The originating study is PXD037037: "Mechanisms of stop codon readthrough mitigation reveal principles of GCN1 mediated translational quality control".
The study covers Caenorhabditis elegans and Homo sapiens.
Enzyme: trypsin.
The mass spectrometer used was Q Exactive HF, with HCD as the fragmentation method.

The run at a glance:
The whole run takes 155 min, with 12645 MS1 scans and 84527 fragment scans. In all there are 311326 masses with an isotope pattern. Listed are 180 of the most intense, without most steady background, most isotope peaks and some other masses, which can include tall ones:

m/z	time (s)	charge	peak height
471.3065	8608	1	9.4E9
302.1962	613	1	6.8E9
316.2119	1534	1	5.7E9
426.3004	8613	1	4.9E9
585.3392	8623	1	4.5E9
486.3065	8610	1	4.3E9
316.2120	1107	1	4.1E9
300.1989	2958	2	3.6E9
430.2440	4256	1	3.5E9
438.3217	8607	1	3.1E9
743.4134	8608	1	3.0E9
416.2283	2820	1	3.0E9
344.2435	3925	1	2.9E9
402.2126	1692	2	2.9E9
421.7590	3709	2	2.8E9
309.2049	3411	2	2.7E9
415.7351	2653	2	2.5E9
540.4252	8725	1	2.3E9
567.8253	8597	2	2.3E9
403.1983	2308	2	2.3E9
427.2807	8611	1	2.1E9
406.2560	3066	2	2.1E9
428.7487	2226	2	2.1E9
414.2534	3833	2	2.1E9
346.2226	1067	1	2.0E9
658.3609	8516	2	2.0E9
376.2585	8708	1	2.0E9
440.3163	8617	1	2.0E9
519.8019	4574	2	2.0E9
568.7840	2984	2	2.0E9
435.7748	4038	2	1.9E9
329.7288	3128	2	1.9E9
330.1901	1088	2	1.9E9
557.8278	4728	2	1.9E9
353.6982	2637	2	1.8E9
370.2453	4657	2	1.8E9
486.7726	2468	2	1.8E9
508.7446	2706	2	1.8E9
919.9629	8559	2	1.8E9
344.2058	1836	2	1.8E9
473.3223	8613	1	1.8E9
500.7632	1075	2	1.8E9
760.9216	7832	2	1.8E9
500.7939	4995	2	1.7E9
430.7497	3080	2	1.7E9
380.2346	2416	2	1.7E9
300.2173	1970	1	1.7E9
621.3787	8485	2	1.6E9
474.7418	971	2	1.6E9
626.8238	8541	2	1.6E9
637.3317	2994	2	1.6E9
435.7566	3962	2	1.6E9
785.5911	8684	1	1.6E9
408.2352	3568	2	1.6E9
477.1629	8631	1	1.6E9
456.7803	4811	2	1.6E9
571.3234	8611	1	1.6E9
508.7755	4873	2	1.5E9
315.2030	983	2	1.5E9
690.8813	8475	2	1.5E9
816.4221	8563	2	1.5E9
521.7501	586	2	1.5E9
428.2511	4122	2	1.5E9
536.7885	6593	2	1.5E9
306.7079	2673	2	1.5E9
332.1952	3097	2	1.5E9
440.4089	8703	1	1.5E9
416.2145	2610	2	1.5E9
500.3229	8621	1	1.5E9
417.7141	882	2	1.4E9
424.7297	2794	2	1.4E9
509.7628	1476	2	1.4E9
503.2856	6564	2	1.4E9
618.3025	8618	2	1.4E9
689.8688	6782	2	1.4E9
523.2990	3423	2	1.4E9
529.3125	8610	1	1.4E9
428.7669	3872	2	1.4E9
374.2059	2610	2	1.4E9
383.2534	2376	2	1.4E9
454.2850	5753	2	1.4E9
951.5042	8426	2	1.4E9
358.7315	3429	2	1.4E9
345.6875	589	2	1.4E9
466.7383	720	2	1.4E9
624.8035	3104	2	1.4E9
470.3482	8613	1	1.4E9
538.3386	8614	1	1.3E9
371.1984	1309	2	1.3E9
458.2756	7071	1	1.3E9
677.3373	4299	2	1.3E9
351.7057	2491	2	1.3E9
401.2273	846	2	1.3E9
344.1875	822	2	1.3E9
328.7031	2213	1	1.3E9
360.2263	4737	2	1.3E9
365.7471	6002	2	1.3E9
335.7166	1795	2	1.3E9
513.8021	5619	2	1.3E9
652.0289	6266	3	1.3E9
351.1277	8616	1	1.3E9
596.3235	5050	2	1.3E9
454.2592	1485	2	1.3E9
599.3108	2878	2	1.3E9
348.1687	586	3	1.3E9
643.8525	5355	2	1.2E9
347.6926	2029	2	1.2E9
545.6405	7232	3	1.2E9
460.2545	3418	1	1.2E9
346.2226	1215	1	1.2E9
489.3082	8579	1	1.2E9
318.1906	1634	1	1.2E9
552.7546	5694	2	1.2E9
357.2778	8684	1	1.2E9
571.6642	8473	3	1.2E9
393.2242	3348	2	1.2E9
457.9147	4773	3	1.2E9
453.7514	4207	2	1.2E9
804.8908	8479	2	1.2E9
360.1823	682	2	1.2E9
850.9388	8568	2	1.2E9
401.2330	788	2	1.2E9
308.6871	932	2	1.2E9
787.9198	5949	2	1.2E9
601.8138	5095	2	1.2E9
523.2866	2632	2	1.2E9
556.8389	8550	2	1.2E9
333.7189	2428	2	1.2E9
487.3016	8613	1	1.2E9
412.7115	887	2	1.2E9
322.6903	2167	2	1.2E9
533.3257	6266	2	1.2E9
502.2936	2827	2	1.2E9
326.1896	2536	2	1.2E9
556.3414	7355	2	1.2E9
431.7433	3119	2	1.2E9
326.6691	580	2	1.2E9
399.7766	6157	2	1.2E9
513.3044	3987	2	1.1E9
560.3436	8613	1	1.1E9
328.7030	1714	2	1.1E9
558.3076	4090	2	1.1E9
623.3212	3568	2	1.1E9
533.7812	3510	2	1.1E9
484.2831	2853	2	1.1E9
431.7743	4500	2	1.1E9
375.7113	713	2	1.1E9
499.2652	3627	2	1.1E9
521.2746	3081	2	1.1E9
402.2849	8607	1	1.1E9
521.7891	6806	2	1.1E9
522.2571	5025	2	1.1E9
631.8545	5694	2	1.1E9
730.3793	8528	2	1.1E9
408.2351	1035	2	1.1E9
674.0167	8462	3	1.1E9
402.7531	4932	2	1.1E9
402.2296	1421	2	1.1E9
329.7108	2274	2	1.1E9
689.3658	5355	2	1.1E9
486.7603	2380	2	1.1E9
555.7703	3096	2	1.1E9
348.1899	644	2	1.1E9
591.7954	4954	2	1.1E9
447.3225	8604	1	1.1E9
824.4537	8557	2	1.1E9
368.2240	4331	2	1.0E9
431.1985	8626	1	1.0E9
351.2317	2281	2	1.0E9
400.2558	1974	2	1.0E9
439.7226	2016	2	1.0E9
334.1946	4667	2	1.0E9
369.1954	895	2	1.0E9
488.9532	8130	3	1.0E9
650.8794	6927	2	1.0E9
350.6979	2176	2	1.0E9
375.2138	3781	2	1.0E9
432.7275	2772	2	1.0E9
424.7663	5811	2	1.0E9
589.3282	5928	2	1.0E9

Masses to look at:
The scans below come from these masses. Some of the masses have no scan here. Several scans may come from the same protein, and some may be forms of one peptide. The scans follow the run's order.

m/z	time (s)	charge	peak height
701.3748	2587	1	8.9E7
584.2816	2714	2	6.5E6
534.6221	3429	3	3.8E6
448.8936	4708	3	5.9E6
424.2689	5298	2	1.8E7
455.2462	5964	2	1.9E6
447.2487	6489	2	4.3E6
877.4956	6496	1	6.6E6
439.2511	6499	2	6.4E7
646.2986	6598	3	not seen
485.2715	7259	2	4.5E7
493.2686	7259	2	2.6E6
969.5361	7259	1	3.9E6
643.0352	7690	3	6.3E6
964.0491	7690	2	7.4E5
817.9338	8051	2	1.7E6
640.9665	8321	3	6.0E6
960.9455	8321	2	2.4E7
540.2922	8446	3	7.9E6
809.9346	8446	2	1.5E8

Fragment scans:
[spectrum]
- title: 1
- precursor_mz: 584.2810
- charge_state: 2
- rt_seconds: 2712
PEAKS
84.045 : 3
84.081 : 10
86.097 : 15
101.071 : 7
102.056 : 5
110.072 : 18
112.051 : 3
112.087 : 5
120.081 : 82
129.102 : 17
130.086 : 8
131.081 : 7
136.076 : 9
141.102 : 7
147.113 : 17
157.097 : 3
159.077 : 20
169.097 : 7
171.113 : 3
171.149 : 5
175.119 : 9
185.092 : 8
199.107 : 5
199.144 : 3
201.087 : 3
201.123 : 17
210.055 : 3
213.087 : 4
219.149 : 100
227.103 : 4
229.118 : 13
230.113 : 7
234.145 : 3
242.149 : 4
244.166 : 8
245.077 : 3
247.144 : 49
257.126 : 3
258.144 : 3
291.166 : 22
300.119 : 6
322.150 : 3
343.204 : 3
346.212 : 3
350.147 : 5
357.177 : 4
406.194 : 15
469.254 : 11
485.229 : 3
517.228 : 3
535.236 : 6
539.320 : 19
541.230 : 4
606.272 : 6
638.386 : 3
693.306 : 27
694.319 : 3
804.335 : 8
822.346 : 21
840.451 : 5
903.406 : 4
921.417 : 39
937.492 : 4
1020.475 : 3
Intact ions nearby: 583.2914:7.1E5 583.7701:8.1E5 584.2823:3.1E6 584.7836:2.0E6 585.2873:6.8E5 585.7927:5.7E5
Annotation: 84.045 immonium E-H2O, 84.081 immonium K-NH3, 102.056 immonium E, 120.081 immonium F, 129.102 y1-H2O+, 130.086 y1-NH3+, 131.081 internal SA-CO, 147.113 y1+, 159.077 internal SA, 171.149 internal VV-CO, 199.144 internal VV, 201.087 internal AE, 201.123 internal VE-CO, 219.149 a2+, 229.118 internal VE, 234.145 y2+, 245.077 internal ED, 247.144 b2+, 291.166 y3+, 346.212 b3+, 406.194 y4+, 517.228 y5-H2O+, 535.236 y5+, 606.272 y6+, 693.306 y7+, 804.335 y8-H2O+, 822.346 y8+, 903.406 y9-H2O+, 921.417 y9+, 1020.475 y10+
Hits:
* FVVESAEDGSK (almost certain)

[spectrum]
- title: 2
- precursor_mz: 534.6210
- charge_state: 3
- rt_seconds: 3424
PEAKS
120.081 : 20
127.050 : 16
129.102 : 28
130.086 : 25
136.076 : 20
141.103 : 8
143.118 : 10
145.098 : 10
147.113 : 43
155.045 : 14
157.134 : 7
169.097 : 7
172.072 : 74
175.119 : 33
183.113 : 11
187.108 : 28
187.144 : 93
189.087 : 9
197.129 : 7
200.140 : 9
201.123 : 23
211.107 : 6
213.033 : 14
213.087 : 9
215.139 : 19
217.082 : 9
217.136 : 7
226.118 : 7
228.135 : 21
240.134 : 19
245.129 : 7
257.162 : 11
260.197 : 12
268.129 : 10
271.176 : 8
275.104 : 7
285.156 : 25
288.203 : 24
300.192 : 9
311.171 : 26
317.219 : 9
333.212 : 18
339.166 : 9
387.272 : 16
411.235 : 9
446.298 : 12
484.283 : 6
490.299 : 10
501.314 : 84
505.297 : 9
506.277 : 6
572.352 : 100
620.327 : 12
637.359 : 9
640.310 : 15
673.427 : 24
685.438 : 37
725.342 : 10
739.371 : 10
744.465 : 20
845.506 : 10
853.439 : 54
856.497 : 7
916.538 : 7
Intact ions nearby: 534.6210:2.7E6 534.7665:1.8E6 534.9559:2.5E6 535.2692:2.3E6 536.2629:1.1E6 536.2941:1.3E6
Annotation: 129.102 y1-H2O+, 130.086 y1-NH3+, 147.113 y1+, 200.140 a2+, 211.107 b2-NH3+, 215.139 y3-NH3++, 228.135 b2+, 300.192 y5-NH3++, 333.212 y2+, 339.166 b3-NH3+, 446.298 y3+, 673.427 y6+, 744.465 y7+, 845.506 y8+, 916.538 y9+
Hits:
* LNQDSQATAGGILK[Carboxymethyl]K (more likely than not)

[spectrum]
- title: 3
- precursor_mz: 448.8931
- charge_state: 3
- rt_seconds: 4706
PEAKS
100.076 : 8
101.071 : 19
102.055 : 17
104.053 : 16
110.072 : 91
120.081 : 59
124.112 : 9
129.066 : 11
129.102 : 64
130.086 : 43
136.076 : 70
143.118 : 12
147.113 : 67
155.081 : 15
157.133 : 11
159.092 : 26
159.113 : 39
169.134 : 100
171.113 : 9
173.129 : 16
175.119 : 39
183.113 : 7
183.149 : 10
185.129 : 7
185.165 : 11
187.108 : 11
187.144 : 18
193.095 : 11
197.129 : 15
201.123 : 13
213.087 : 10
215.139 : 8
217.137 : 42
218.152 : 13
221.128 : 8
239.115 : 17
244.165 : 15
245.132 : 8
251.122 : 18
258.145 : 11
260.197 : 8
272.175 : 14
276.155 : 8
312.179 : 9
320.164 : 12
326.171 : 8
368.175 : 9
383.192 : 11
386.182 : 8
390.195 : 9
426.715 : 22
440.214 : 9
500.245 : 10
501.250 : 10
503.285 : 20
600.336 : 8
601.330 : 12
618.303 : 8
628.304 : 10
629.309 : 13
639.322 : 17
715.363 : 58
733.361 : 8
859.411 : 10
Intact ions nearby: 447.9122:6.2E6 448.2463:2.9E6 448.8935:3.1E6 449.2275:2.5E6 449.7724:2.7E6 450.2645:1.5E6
Annotation: 102.055 immonium E, 104.053 immonium M, 110.072 immonium H, 120.081 immonium F, 129.102 y1-H2O+, 130.086 y1-NH3+, 147.113 y1+, 217.137 a2+, 245.132 b2+, 258.145 y2-H2O+, 276.155 y2+, 326.171 internal PDL, 368.175 internal FTH-H2O, 386.182 internal FTH, 390.195 y3+, 426.715 y7++, 440.214 internal PDLN, 503.285 y4+, 618.303 y5+, 715.363 y6+
Hits:
* LMFTHPDLNEK (almost certain)

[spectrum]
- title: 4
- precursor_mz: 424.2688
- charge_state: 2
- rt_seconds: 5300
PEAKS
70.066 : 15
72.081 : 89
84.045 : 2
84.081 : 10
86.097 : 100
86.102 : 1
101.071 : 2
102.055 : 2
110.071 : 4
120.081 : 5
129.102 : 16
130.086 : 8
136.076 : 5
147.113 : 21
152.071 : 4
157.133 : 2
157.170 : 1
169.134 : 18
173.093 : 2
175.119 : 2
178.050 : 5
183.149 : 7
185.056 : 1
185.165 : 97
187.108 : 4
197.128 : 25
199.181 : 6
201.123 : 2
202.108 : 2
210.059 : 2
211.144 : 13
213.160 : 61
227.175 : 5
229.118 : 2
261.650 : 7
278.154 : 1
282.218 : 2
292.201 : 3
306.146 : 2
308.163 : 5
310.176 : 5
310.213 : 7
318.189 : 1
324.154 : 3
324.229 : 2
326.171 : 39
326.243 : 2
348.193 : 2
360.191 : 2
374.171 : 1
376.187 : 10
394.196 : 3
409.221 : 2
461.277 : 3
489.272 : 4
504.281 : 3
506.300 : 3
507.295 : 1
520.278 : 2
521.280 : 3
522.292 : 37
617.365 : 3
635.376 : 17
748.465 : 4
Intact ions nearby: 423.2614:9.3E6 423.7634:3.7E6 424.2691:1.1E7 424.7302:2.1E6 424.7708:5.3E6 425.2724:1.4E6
Annotation: 72.081 immonium V, 84.081 immonium K-NH3, 86.097 immonium L/I, 120.081 immonium F, 129.102 y1-H2O+, 130.086 y1-NH3+, 147.113 y1+, 185.165 a2+, 199.181 internal LI-CO, 201.123 internal ID-CO, 213.160 b2+, 227.175 internal LI, 229.118 internal ID, 261.650 y4++, 318.189 y5++, 326.243 b3+, 376.187 internal IDF, 489.272 internal LIDF, 504.281 y4-H2O+, 522.292 y4+, 617.365 y5-H2O+, 635.376 y5+, 748.465 y6+
Hits:
* VLIDFLK (less likely)
* VILDFLK (less likely)

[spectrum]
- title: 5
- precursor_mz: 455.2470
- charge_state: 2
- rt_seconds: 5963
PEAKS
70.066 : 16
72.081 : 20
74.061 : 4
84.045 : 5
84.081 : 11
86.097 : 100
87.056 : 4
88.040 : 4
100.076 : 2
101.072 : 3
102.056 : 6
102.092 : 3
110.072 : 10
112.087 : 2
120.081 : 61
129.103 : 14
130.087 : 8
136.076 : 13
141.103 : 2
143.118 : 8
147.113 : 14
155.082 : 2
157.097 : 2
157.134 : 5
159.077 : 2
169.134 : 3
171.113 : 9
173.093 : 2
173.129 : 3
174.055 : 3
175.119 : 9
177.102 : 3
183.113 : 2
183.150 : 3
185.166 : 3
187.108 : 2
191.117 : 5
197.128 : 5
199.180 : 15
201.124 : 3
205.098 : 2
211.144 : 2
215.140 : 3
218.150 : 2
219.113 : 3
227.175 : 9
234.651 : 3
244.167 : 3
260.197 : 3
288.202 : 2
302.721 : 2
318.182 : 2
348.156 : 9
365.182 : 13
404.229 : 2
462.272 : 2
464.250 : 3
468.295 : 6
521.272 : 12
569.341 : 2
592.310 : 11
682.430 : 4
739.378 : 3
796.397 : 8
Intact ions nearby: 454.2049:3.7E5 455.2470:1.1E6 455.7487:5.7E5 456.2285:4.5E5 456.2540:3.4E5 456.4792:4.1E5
Annotation: 72.081 immonium V, 84.081 immonium K-NH3, 86.097 immonium L/I, 120.081 immonium F, 129.103 y1-H2O+, 130.087 y1-NH3+, 143.118 a2+, 147.113 y1+, 157.097 internal GV, 171.113 b2+, 177.102 internal GF-CO, 191.117 internal FA-CO, 205.098 internal GF, 219.113 internal FA, 318.182 b3+, 348.156 y2-NH3+, 365.182 y2+, 464.250 y3+, 521.272 y4+, 592.310 y5+, 739.378 y6+, 796.397 y7+
Hits:
* LGFAGVW[Dioxidation]K (highly likely)

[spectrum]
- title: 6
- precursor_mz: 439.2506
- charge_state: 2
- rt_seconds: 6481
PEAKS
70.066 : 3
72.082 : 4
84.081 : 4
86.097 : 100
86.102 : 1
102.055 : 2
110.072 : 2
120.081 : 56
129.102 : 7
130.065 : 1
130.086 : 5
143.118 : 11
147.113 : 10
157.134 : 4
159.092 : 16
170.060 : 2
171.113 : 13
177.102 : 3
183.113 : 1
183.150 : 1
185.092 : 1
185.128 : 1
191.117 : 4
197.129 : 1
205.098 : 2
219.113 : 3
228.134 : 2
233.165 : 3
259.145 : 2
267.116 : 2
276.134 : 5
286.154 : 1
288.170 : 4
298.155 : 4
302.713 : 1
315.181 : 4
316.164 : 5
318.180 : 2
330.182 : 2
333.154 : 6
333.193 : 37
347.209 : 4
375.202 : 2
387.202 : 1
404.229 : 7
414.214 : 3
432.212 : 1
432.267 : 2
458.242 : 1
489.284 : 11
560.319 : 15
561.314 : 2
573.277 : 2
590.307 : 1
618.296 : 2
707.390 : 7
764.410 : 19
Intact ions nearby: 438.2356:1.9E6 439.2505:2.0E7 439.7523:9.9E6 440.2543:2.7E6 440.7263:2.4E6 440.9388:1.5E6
Compared with scan 5, this peptide measures about 31.99 Da lighter. The peaks in common include that scan's b2+, b3+ and y1+. Shifted by that mass: that scan's y2+ to 333.193, y4+ to 489.284, y5+ to 560.319, y6+ to 707.390, y7+ to 764.410.
Annotation: 72.082 immonium V, 84.081 immonium K-NH3, 86.097 immonium L/I, 120.081 immonium F, 129.102 y1-H2O+, 130.086 y1-NH3+, 143.118 a2+, 147.113 y1+, 159.092 immonium W, 171.113 b2+, 177.102 internal GF-CO, 191.117 internal FA-CO, 205.098 internal GF, 219.113 internal FA, 228.134 internal AGV, 276.134 internal GFA, 286.154 internal VW, 315.181 y2-H2O+, 316.164 y2-NH3+, 318.180 b3+, 333.154 internal GFAG, 333.193 y2+, 375.202 internal FAGV, 414.214 internal AGVW, 489.284 y4+, 560.319 y5+, 707.390 y6+, 764.410 y7+
Hits:
* LGFAGVWK (almost certain)

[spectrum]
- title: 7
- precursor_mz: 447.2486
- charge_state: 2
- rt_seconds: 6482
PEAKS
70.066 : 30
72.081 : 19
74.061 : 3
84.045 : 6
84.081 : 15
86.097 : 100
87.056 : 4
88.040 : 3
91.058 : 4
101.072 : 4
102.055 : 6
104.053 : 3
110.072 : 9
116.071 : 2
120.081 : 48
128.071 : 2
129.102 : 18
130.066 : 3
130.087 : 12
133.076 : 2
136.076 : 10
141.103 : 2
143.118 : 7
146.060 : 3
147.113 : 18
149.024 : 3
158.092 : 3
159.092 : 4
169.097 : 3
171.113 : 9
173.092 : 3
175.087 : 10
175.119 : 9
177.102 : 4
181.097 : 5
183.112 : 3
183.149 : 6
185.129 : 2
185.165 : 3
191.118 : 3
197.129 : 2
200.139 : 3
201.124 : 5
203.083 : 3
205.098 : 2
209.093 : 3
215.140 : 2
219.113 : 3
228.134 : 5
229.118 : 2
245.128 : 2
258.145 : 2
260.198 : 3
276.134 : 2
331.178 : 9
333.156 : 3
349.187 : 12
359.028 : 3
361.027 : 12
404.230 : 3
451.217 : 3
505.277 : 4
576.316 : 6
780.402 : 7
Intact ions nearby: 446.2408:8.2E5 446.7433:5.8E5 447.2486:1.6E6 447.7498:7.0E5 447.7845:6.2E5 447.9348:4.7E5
Relative to scan 6, the neutral mass is about 16.00 Da heavier. Recurring here: scan 6's b2+ and y1+. Moved by the same mass: that scan's y2+ to 349.187, y4+ to 505.277, y5+ to 576.316, y7+ to 780.402.
Annotation: 72.081 immonium V, 84.081 immonium K-NH3, 86.097 immonium L/I, 120.081 immonium F, 129.102 y1-H2O+, 130.087 y1-NH3+, 143.118 a2+, 147.113 y1+, 159.092 immonium W, 171.113 b2+, 177.102 internal GF-CO, 191.118 internal FA-CO, 205.098 internal GF, 219.113 internal FA, 228.134 internal AGV, 276.134 internal GFA, 331.178 y2-H2O+, 333.156 internal GFAG, 349.187 y2+, 505.277 y4+, 576.316 y5+, 780.402 y7+
Hits:
* LGFAGVW[Oxidation]K (highly likely)

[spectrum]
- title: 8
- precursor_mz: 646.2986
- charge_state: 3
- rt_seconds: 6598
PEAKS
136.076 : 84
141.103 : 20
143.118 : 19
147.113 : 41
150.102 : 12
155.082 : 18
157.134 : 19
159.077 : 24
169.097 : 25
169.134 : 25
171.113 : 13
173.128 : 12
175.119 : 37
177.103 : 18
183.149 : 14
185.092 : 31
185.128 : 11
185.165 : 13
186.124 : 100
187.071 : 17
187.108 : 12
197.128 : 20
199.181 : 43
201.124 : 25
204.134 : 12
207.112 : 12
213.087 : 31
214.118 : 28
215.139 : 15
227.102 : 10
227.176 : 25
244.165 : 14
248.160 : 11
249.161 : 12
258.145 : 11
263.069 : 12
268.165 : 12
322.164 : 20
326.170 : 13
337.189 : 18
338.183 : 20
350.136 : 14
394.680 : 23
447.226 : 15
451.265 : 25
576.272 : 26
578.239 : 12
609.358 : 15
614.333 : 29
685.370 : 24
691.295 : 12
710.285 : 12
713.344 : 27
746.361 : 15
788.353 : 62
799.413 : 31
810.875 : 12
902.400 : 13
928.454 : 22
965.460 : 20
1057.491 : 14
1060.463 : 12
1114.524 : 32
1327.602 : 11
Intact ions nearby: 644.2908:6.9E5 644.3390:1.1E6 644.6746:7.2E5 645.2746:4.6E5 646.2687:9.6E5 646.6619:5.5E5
Annotation: 136.076 immonium Y, 175.119 y1+, 186.124 a2+, 214.118 b2+, 338.183 y2+, 350.136 internal YAD, 451.265 y3+, 614.333 y4+, 685.370 y5+, 710.285 b6+, 799.413 y6+, 928.454 y7+, 1057.491 y8+, 1114.524 y9+
Hits:
* NVYADM[Oxidation]LGEENAYLYR (almost certain)
Probably mixed in: LLADPVPGISANPDESNAR (3+, m/z 646.00): 227.176 b2+, 576.272 y5+, 609.358 b6+, 788.353 y7+, 902.400 y8+, 1060.463 y10+

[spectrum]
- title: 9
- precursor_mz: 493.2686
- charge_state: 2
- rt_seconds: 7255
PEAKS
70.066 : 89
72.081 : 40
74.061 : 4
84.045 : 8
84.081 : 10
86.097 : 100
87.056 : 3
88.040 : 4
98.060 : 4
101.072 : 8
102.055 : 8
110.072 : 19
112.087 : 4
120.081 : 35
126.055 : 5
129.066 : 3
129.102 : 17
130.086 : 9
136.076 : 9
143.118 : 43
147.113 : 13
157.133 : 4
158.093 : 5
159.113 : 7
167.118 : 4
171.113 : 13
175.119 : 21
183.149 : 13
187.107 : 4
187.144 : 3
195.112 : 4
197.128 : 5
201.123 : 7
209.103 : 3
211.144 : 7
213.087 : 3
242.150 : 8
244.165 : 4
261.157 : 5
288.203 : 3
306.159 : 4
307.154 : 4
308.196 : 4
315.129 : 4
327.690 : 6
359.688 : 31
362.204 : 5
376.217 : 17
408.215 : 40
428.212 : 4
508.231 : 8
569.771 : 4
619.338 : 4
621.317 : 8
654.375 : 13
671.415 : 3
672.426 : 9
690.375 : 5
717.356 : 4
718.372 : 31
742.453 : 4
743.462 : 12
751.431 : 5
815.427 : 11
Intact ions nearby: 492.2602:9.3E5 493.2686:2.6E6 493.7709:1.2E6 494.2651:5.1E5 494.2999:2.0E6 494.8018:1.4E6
Annotation: 70.066 immonium P, 86.097 immonium L/I, 112.087 immonium R-NH3, 143.118 a2+, 158.093 y1-NH3+, 167.118 internal PP-CO, 171.113 b2+, 175.119 y1+, 183.149 internal LP-CO, 195.112 internal PP, 211.144 internal LP, 306.159 y2+, 308.196 internal LPP, 359.688 y5++, 408.215 y6++, 508.231 y3+, 621.317 y4+, 718.372 y5+, 815.427 y6+
Hits:
* GLPPLW[Oxidation]MR (more likely than not)
* GLPPLWM[Oxidation]R (less likely)

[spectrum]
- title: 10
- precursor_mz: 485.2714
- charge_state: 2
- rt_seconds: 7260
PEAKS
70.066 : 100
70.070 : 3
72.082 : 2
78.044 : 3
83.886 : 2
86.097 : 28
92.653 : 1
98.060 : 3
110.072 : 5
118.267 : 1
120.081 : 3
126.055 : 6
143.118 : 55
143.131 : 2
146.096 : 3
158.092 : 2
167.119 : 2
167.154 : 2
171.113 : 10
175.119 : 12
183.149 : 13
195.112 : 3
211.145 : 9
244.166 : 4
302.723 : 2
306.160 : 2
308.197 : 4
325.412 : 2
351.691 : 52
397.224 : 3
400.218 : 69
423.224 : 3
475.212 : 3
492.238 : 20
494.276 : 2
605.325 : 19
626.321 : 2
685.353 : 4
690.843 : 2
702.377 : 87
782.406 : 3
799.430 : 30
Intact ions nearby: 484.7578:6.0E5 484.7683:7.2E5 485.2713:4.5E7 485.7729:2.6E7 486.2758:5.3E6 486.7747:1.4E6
Annotation: 70.066 immonium P, 86.097 immonium L/I, 143.118 a2+, 158.092 y1-NH3+, 167.119 internal PP-CO, 171.113 b2+, 175.119 y1+, 183.149 internal LP-CO, 195.112 internal PP, 211.145 internal LP, 306.160 y2+, 308.197 internal LPP, 351.691 y5++, 397.224 internal PLW, 400.218 y6++, 475.212 y3-NH3+, 492.238 y3+, 494.276 internal PPLW, 605.325 y4+, 685.353 y5-NH3+, 702.377 y5+, 782.406 y6-NH3+, 799.430 y6+
Hits:
* GLPPLWMR (almost certain)

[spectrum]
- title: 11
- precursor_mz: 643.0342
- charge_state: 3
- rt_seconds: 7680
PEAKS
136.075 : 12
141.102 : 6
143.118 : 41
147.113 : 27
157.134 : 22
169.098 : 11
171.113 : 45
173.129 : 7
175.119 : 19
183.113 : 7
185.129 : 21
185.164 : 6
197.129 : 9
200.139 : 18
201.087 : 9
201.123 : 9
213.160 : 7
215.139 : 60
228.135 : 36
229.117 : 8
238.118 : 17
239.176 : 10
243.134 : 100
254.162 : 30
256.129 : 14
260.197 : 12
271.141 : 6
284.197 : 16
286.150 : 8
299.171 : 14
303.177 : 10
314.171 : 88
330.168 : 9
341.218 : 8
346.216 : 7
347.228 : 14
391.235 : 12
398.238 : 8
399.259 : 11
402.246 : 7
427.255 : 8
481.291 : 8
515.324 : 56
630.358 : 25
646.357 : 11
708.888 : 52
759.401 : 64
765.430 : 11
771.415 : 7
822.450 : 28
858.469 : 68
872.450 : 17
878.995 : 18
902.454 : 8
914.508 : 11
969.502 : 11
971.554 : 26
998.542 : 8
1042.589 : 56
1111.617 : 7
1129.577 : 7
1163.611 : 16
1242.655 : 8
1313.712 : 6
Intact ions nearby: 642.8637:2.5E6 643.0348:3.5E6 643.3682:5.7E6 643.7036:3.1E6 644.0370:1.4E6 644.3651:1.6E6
Annotation: 143.118 a2+, 147.113 y1+, 171.113 b2+, 201.123 y4-NH3++, 238.118 internal PAS-H2O, 256.129 internal PAS, 260.197 y2+, 284.197 b3+, 299.171 internal ALN, 341.218 internal LNL, 347.228 y3+, 398.238 b4+, 481.291 internal NLPR, 515.324 y5+, 646.357 y6+, 708.888 y13++, 765.430 y14++, 822.450 y15++, 872.450 y8+, 878.995 y16++, 914.508 y17++, 969.502 y9+, 1163.611 y11+
Hits:
* VALNLPRPPPPEMPASLK (almost certain)

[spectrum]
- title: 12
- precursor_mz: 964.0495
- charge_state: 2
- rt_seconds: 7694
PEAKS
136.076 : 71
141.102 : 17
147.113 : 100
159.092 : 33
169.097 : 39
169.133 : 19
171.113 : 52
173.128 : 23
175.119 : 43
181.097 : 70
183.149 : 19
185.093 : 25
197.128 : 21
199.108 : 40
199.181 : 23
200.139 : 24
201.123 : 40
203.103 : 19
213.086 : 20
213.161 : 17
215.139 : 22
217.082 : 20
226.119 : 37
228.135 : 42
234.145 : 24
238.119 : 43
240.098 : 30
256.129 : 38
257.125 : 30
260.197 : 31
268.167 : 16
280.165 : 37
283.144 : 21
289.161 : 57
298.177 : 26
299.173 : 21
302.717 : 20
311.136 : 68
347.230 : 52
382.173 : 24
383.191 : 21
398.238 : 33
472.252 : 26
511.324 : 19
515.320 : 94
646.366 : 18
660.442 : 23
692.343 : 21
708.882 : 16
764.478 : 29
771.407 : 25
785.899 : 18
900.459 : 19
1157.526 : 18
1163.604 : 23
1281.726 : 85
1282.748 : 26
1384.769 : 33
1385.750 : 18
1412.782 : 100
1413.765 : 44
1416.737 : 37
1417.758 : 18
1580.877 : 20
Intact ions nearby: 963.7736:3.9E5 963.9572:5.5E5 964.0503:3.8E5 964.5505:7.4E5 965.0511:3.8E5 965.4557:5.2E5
Same neutral mass as scan 11, at another charge and at about the same time. Shared peaks include that scan's b4+, y1+, y2+, y3+, y5+, y6+, y11+ and y13++.
Annotation: 147.113 y1+, 171.113 b2+, 238.119 internal PAS-H2O, 256.129 internal PAS, 260.197 y2+, 299.173 internal ALN, 347.230 y3+, 398.238 b4+, 511.324 b5+, 515.320 y5+, 646.366 y6+, 708.882 y13++, 764.478 b7+, 1163.604 y11+, 1281.726 b12+, 1412.782 b13+, 1580.877 b15+
Hits:
* VALNLPRPPPPEMPASLK (almost certain)

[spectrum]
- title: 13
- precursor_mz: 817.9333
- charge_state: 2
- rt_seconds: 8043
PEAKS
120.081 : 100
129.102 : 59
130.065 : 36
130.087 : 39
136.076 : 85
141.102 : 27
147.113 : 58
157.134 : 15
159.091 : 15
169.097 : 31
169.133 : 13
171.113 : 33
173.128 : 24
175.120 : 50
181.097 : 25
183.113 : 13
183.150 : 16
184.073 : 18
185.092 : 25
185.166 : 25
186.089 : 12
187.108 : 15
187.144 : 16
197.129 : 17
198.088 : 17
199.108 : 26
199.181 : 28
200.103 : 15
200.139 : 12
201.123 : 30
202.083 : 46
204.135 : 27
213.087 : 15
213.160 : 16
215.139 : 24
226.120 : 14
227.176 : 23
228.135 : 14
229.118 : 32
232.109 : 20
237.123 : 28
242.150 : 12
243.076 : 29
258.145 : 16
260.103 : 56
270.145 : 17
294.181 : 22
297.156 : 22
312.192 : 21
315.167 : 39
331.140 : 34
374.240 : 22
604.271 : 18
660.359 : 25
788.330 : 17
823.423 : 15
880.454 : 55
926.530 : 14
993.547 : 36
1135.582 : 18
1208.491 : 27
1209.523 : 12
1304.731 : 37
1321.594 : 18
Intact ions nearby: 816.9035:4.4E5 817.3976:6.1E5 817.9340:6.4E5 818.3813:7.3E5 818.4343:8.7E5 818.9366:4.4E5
Annotation: 129.102 y1-H2O+, 130.087 y1-NH3+, 136.076 immonium Y, 147.113 y1+, 159.091 immonium W, 187.108 y2-NH3+, 204.135 y2+, 228.135 internal GLG, 232.109 a2+, 260.103 b2+, 270.145 internal APT, 294.181 internal PTL-H2O, 312.192 internal PTL, 331.140 b3+, 374.240 y4+, 823.423 y8+, 880.454 y9+, 993.547 y10+, 1304.731 y13+
Hits:
* GW[Oxidation]APTLLGYSAQGLGK (more likely than not)

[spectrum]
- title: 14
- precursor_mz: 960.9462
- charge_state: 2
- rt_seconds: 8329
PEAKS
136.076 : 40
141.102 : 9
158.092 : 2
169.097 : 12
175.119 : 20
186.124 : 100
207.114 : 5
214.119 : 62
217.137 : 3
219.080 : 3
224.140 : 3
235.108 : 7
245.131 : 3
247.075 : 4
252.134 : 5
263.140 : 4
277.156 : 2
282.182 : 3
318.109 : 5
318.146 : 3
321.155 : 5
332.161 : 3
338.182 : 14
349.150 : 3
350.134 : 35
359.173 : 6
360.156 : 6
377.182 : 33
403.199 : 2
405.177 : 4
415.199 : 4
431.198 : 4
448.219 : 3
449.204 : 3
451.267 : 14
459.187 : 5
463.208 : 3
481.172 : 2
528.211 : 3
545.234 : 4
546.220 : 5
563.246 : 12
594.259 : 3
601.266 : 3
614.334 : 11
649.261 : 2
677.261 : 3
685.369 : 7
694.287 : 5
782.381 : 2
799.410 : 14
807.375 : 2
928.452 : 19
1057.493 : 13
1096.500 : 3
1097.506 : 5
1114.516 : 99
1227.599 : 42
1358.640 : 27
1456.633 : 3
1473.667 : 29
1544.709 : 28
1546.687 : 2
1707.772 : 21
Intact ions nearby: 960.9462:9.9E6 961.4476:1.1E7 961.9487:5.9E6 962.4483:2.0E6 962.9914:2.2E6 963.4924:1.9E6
Against scan 8, this peptide measures about 16.00 Da lighter. Recurring here: that scan's y2+, y3+, y4+, y5+, y6+, y7+, y8+ and y9+. Moved by the same mass: scan 8's b6+ to 694.287.
Annotation: 136.076 immonium Y, 158.092 y1-NH3+, 175.119 y1+, 186.124 a2+, 207.114 internal YA-CO, 214.119 b2+, 217.137 internal ML-CO, 219.080 internal DM-CO, 235.108 internal YA, 245.131 internal ML, 247.075 internal DM, 263.140 internal VY, 277.156 internal YL, 318.109 internal ADM, 321.155 y2-NH3+, 338.182 y2+, 349.150 internal NAY, 350.134 internal YAD, 359.173 b3-H2O+, 360.156 b3-NH3+, 377.182 b3+, 431.198 internal ADML, 448.219 b4+, 449.204 internal VYAD, 451.267 y3+, 481.172 internal YADM, 545.234 b5-H2O+, 546.220 b5-NH3+, 563.246 b5+, 614.334 y4+, 677.261 b6-NH3+, 685.369 y5+, 694.287 b6+, 782.381 y6-NH3+, 799.410 y6+, 807.375 b7+, 928.452 y7+, 1057.493 y8+, 1096.500 y9-H2O+, 1114.516 y9+, 1227.599 y10+, 1358.640 y11+, 1456.633 y12-NH3+, 1473.667 y12+, 1544.709 y13+, 1707.772 y14+
Hits:
* NVYADMLGEENAYLYR (almost certain)

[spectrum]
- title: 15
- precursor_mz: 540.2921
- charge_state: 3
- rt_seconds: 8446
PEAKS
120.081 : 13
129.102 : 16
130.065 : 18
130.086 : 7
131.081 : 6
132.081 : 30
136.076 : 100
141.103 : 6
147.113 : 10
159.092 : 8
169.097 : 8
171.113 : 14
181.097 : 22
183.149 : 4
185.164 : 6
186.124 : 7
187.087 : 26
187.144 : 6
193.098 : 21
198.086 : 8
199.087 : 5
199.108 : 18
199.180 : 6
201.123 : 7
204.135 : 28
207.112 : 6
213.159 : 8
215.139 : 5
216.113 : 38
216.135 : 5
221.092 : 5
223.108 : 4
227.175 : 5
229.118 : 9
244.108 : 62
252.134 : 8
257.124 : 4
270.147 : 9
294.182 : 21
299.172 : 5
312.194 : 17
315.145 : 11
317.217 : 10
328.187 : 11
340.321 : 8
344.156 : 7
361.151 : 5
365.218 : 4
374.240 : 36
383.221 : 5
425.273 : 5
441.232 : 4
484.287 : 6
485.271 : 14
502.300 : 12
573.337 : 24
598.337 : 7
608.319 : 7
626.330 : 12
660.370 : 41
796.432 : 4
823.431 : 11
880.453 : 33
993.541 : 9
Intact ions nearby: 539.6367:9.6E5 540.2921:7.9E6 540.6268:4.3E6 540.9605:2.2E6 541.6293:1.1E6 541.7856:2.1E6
Annotation: 129.102 y1-H2O+, 130.086 y1-NH3+, 136.076 immonium Y, 141.103 internal AP-CO, 147.113 y1+, 159.092 immonium W, 169.097 internal AP, 171.113 internal LG, 181.097 internal PT-H2O, 186.124 y2-H2O+, 187.144 internal TL-CO, 193.098 internal GY-CO, 199.108 internal PT, 199.180 internal LL-CO, 204.135 y2+, 215.139 internal TL, 216.113 a2+, 221.092 internal GY, 227.175 internal LL, 244.108 b2+, 252.134 internal APT-H2O, 257.124 internal AQG, 270.147 internal APT, 294.182 internal PTL-H2O, 299.172 internal QGL, 312.194 internal PTL, 315.145 b3+, 317.217 y3+, 344.156 internal SAQG, 374.240 y4+, 485.271 y5-NH3+, 502.300 y5+, 573.337 y6+, 598.337 a6+, 608.319 b6-H2O+, 626.330 b6+, 660.370 y7+, 796.432 b8+, 823.431 y8+, 880.453 y9+, 993.541 y10+
Hits:
* GWAPTLLGYSAQGLGK (almost certain)

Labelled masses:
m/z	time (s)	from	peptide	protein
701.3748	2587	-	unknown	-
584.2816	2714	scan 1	FVVESAEDGSK	imp-3
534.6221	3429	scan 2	LNQDSQATAGGILK[Carboxymethyl]K (uncertain)	F01G4.6, if the peptide is right
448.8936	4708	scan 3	LMFTHPDLNEK	obr-4
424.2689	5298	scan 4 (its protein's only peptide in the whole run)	VLIDFLK (only a guess)	tre-2, if the peptide is right (rests on one peptide)
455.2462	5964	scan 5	LGFAGVW[Dioxidation]K	F01G4.6
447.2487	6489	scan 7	LGFAGVW[Oxidation]K	F01G4.6
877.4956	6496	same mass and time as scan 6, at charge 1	LGFAGVWK	F01G4.6
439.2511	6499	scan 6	LGFAGVWK	F01G4.6
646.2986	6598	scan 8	NVYADM[Oxidation]LGEENAYLYR	F01G4.6
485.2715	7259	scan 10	GLPPLWMR	F01G4.6
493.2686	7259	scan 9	GLPPLW[Oxidation]MR (site uncertain)	F01G4.6
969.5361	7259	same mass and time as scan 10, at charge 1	GLPPLWMR	F01G4.6
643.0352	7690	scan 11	VALNLPRPPPPEMPASLK	F01G4.6
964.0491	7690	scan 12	VALNLPRPPPPEMPASLK	F01G4.6
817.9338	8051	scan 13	GW[Oxidation]APTLLGYSAQGLGK (uncertain)	F01G4.6, if the peptide is right
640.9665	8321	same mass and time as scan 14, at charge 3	NVYADMLGEENAYLYR	F01G4.6
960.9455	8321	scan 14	NVYADMLGEENAYLYR	F01G4.6
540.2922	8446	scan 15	GWAPTLLGYSAQGLGK	F01G4.6
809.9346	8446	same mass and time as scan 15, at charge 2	GWAPTLLGYSAQGLGK	F01G4.6

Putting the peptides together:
- Scans 5, 6, 7, 8, 9, 10, 11, 12, 14 and 15: 5 peptides of Phosphate carrier protein, mitochondrial (F01G4.6, P40614). These scans cover residues 100-115, 124-139, 197-204, 284-291 and 316-333 of its 340 residues. Scans 2 and 13 may belong here too.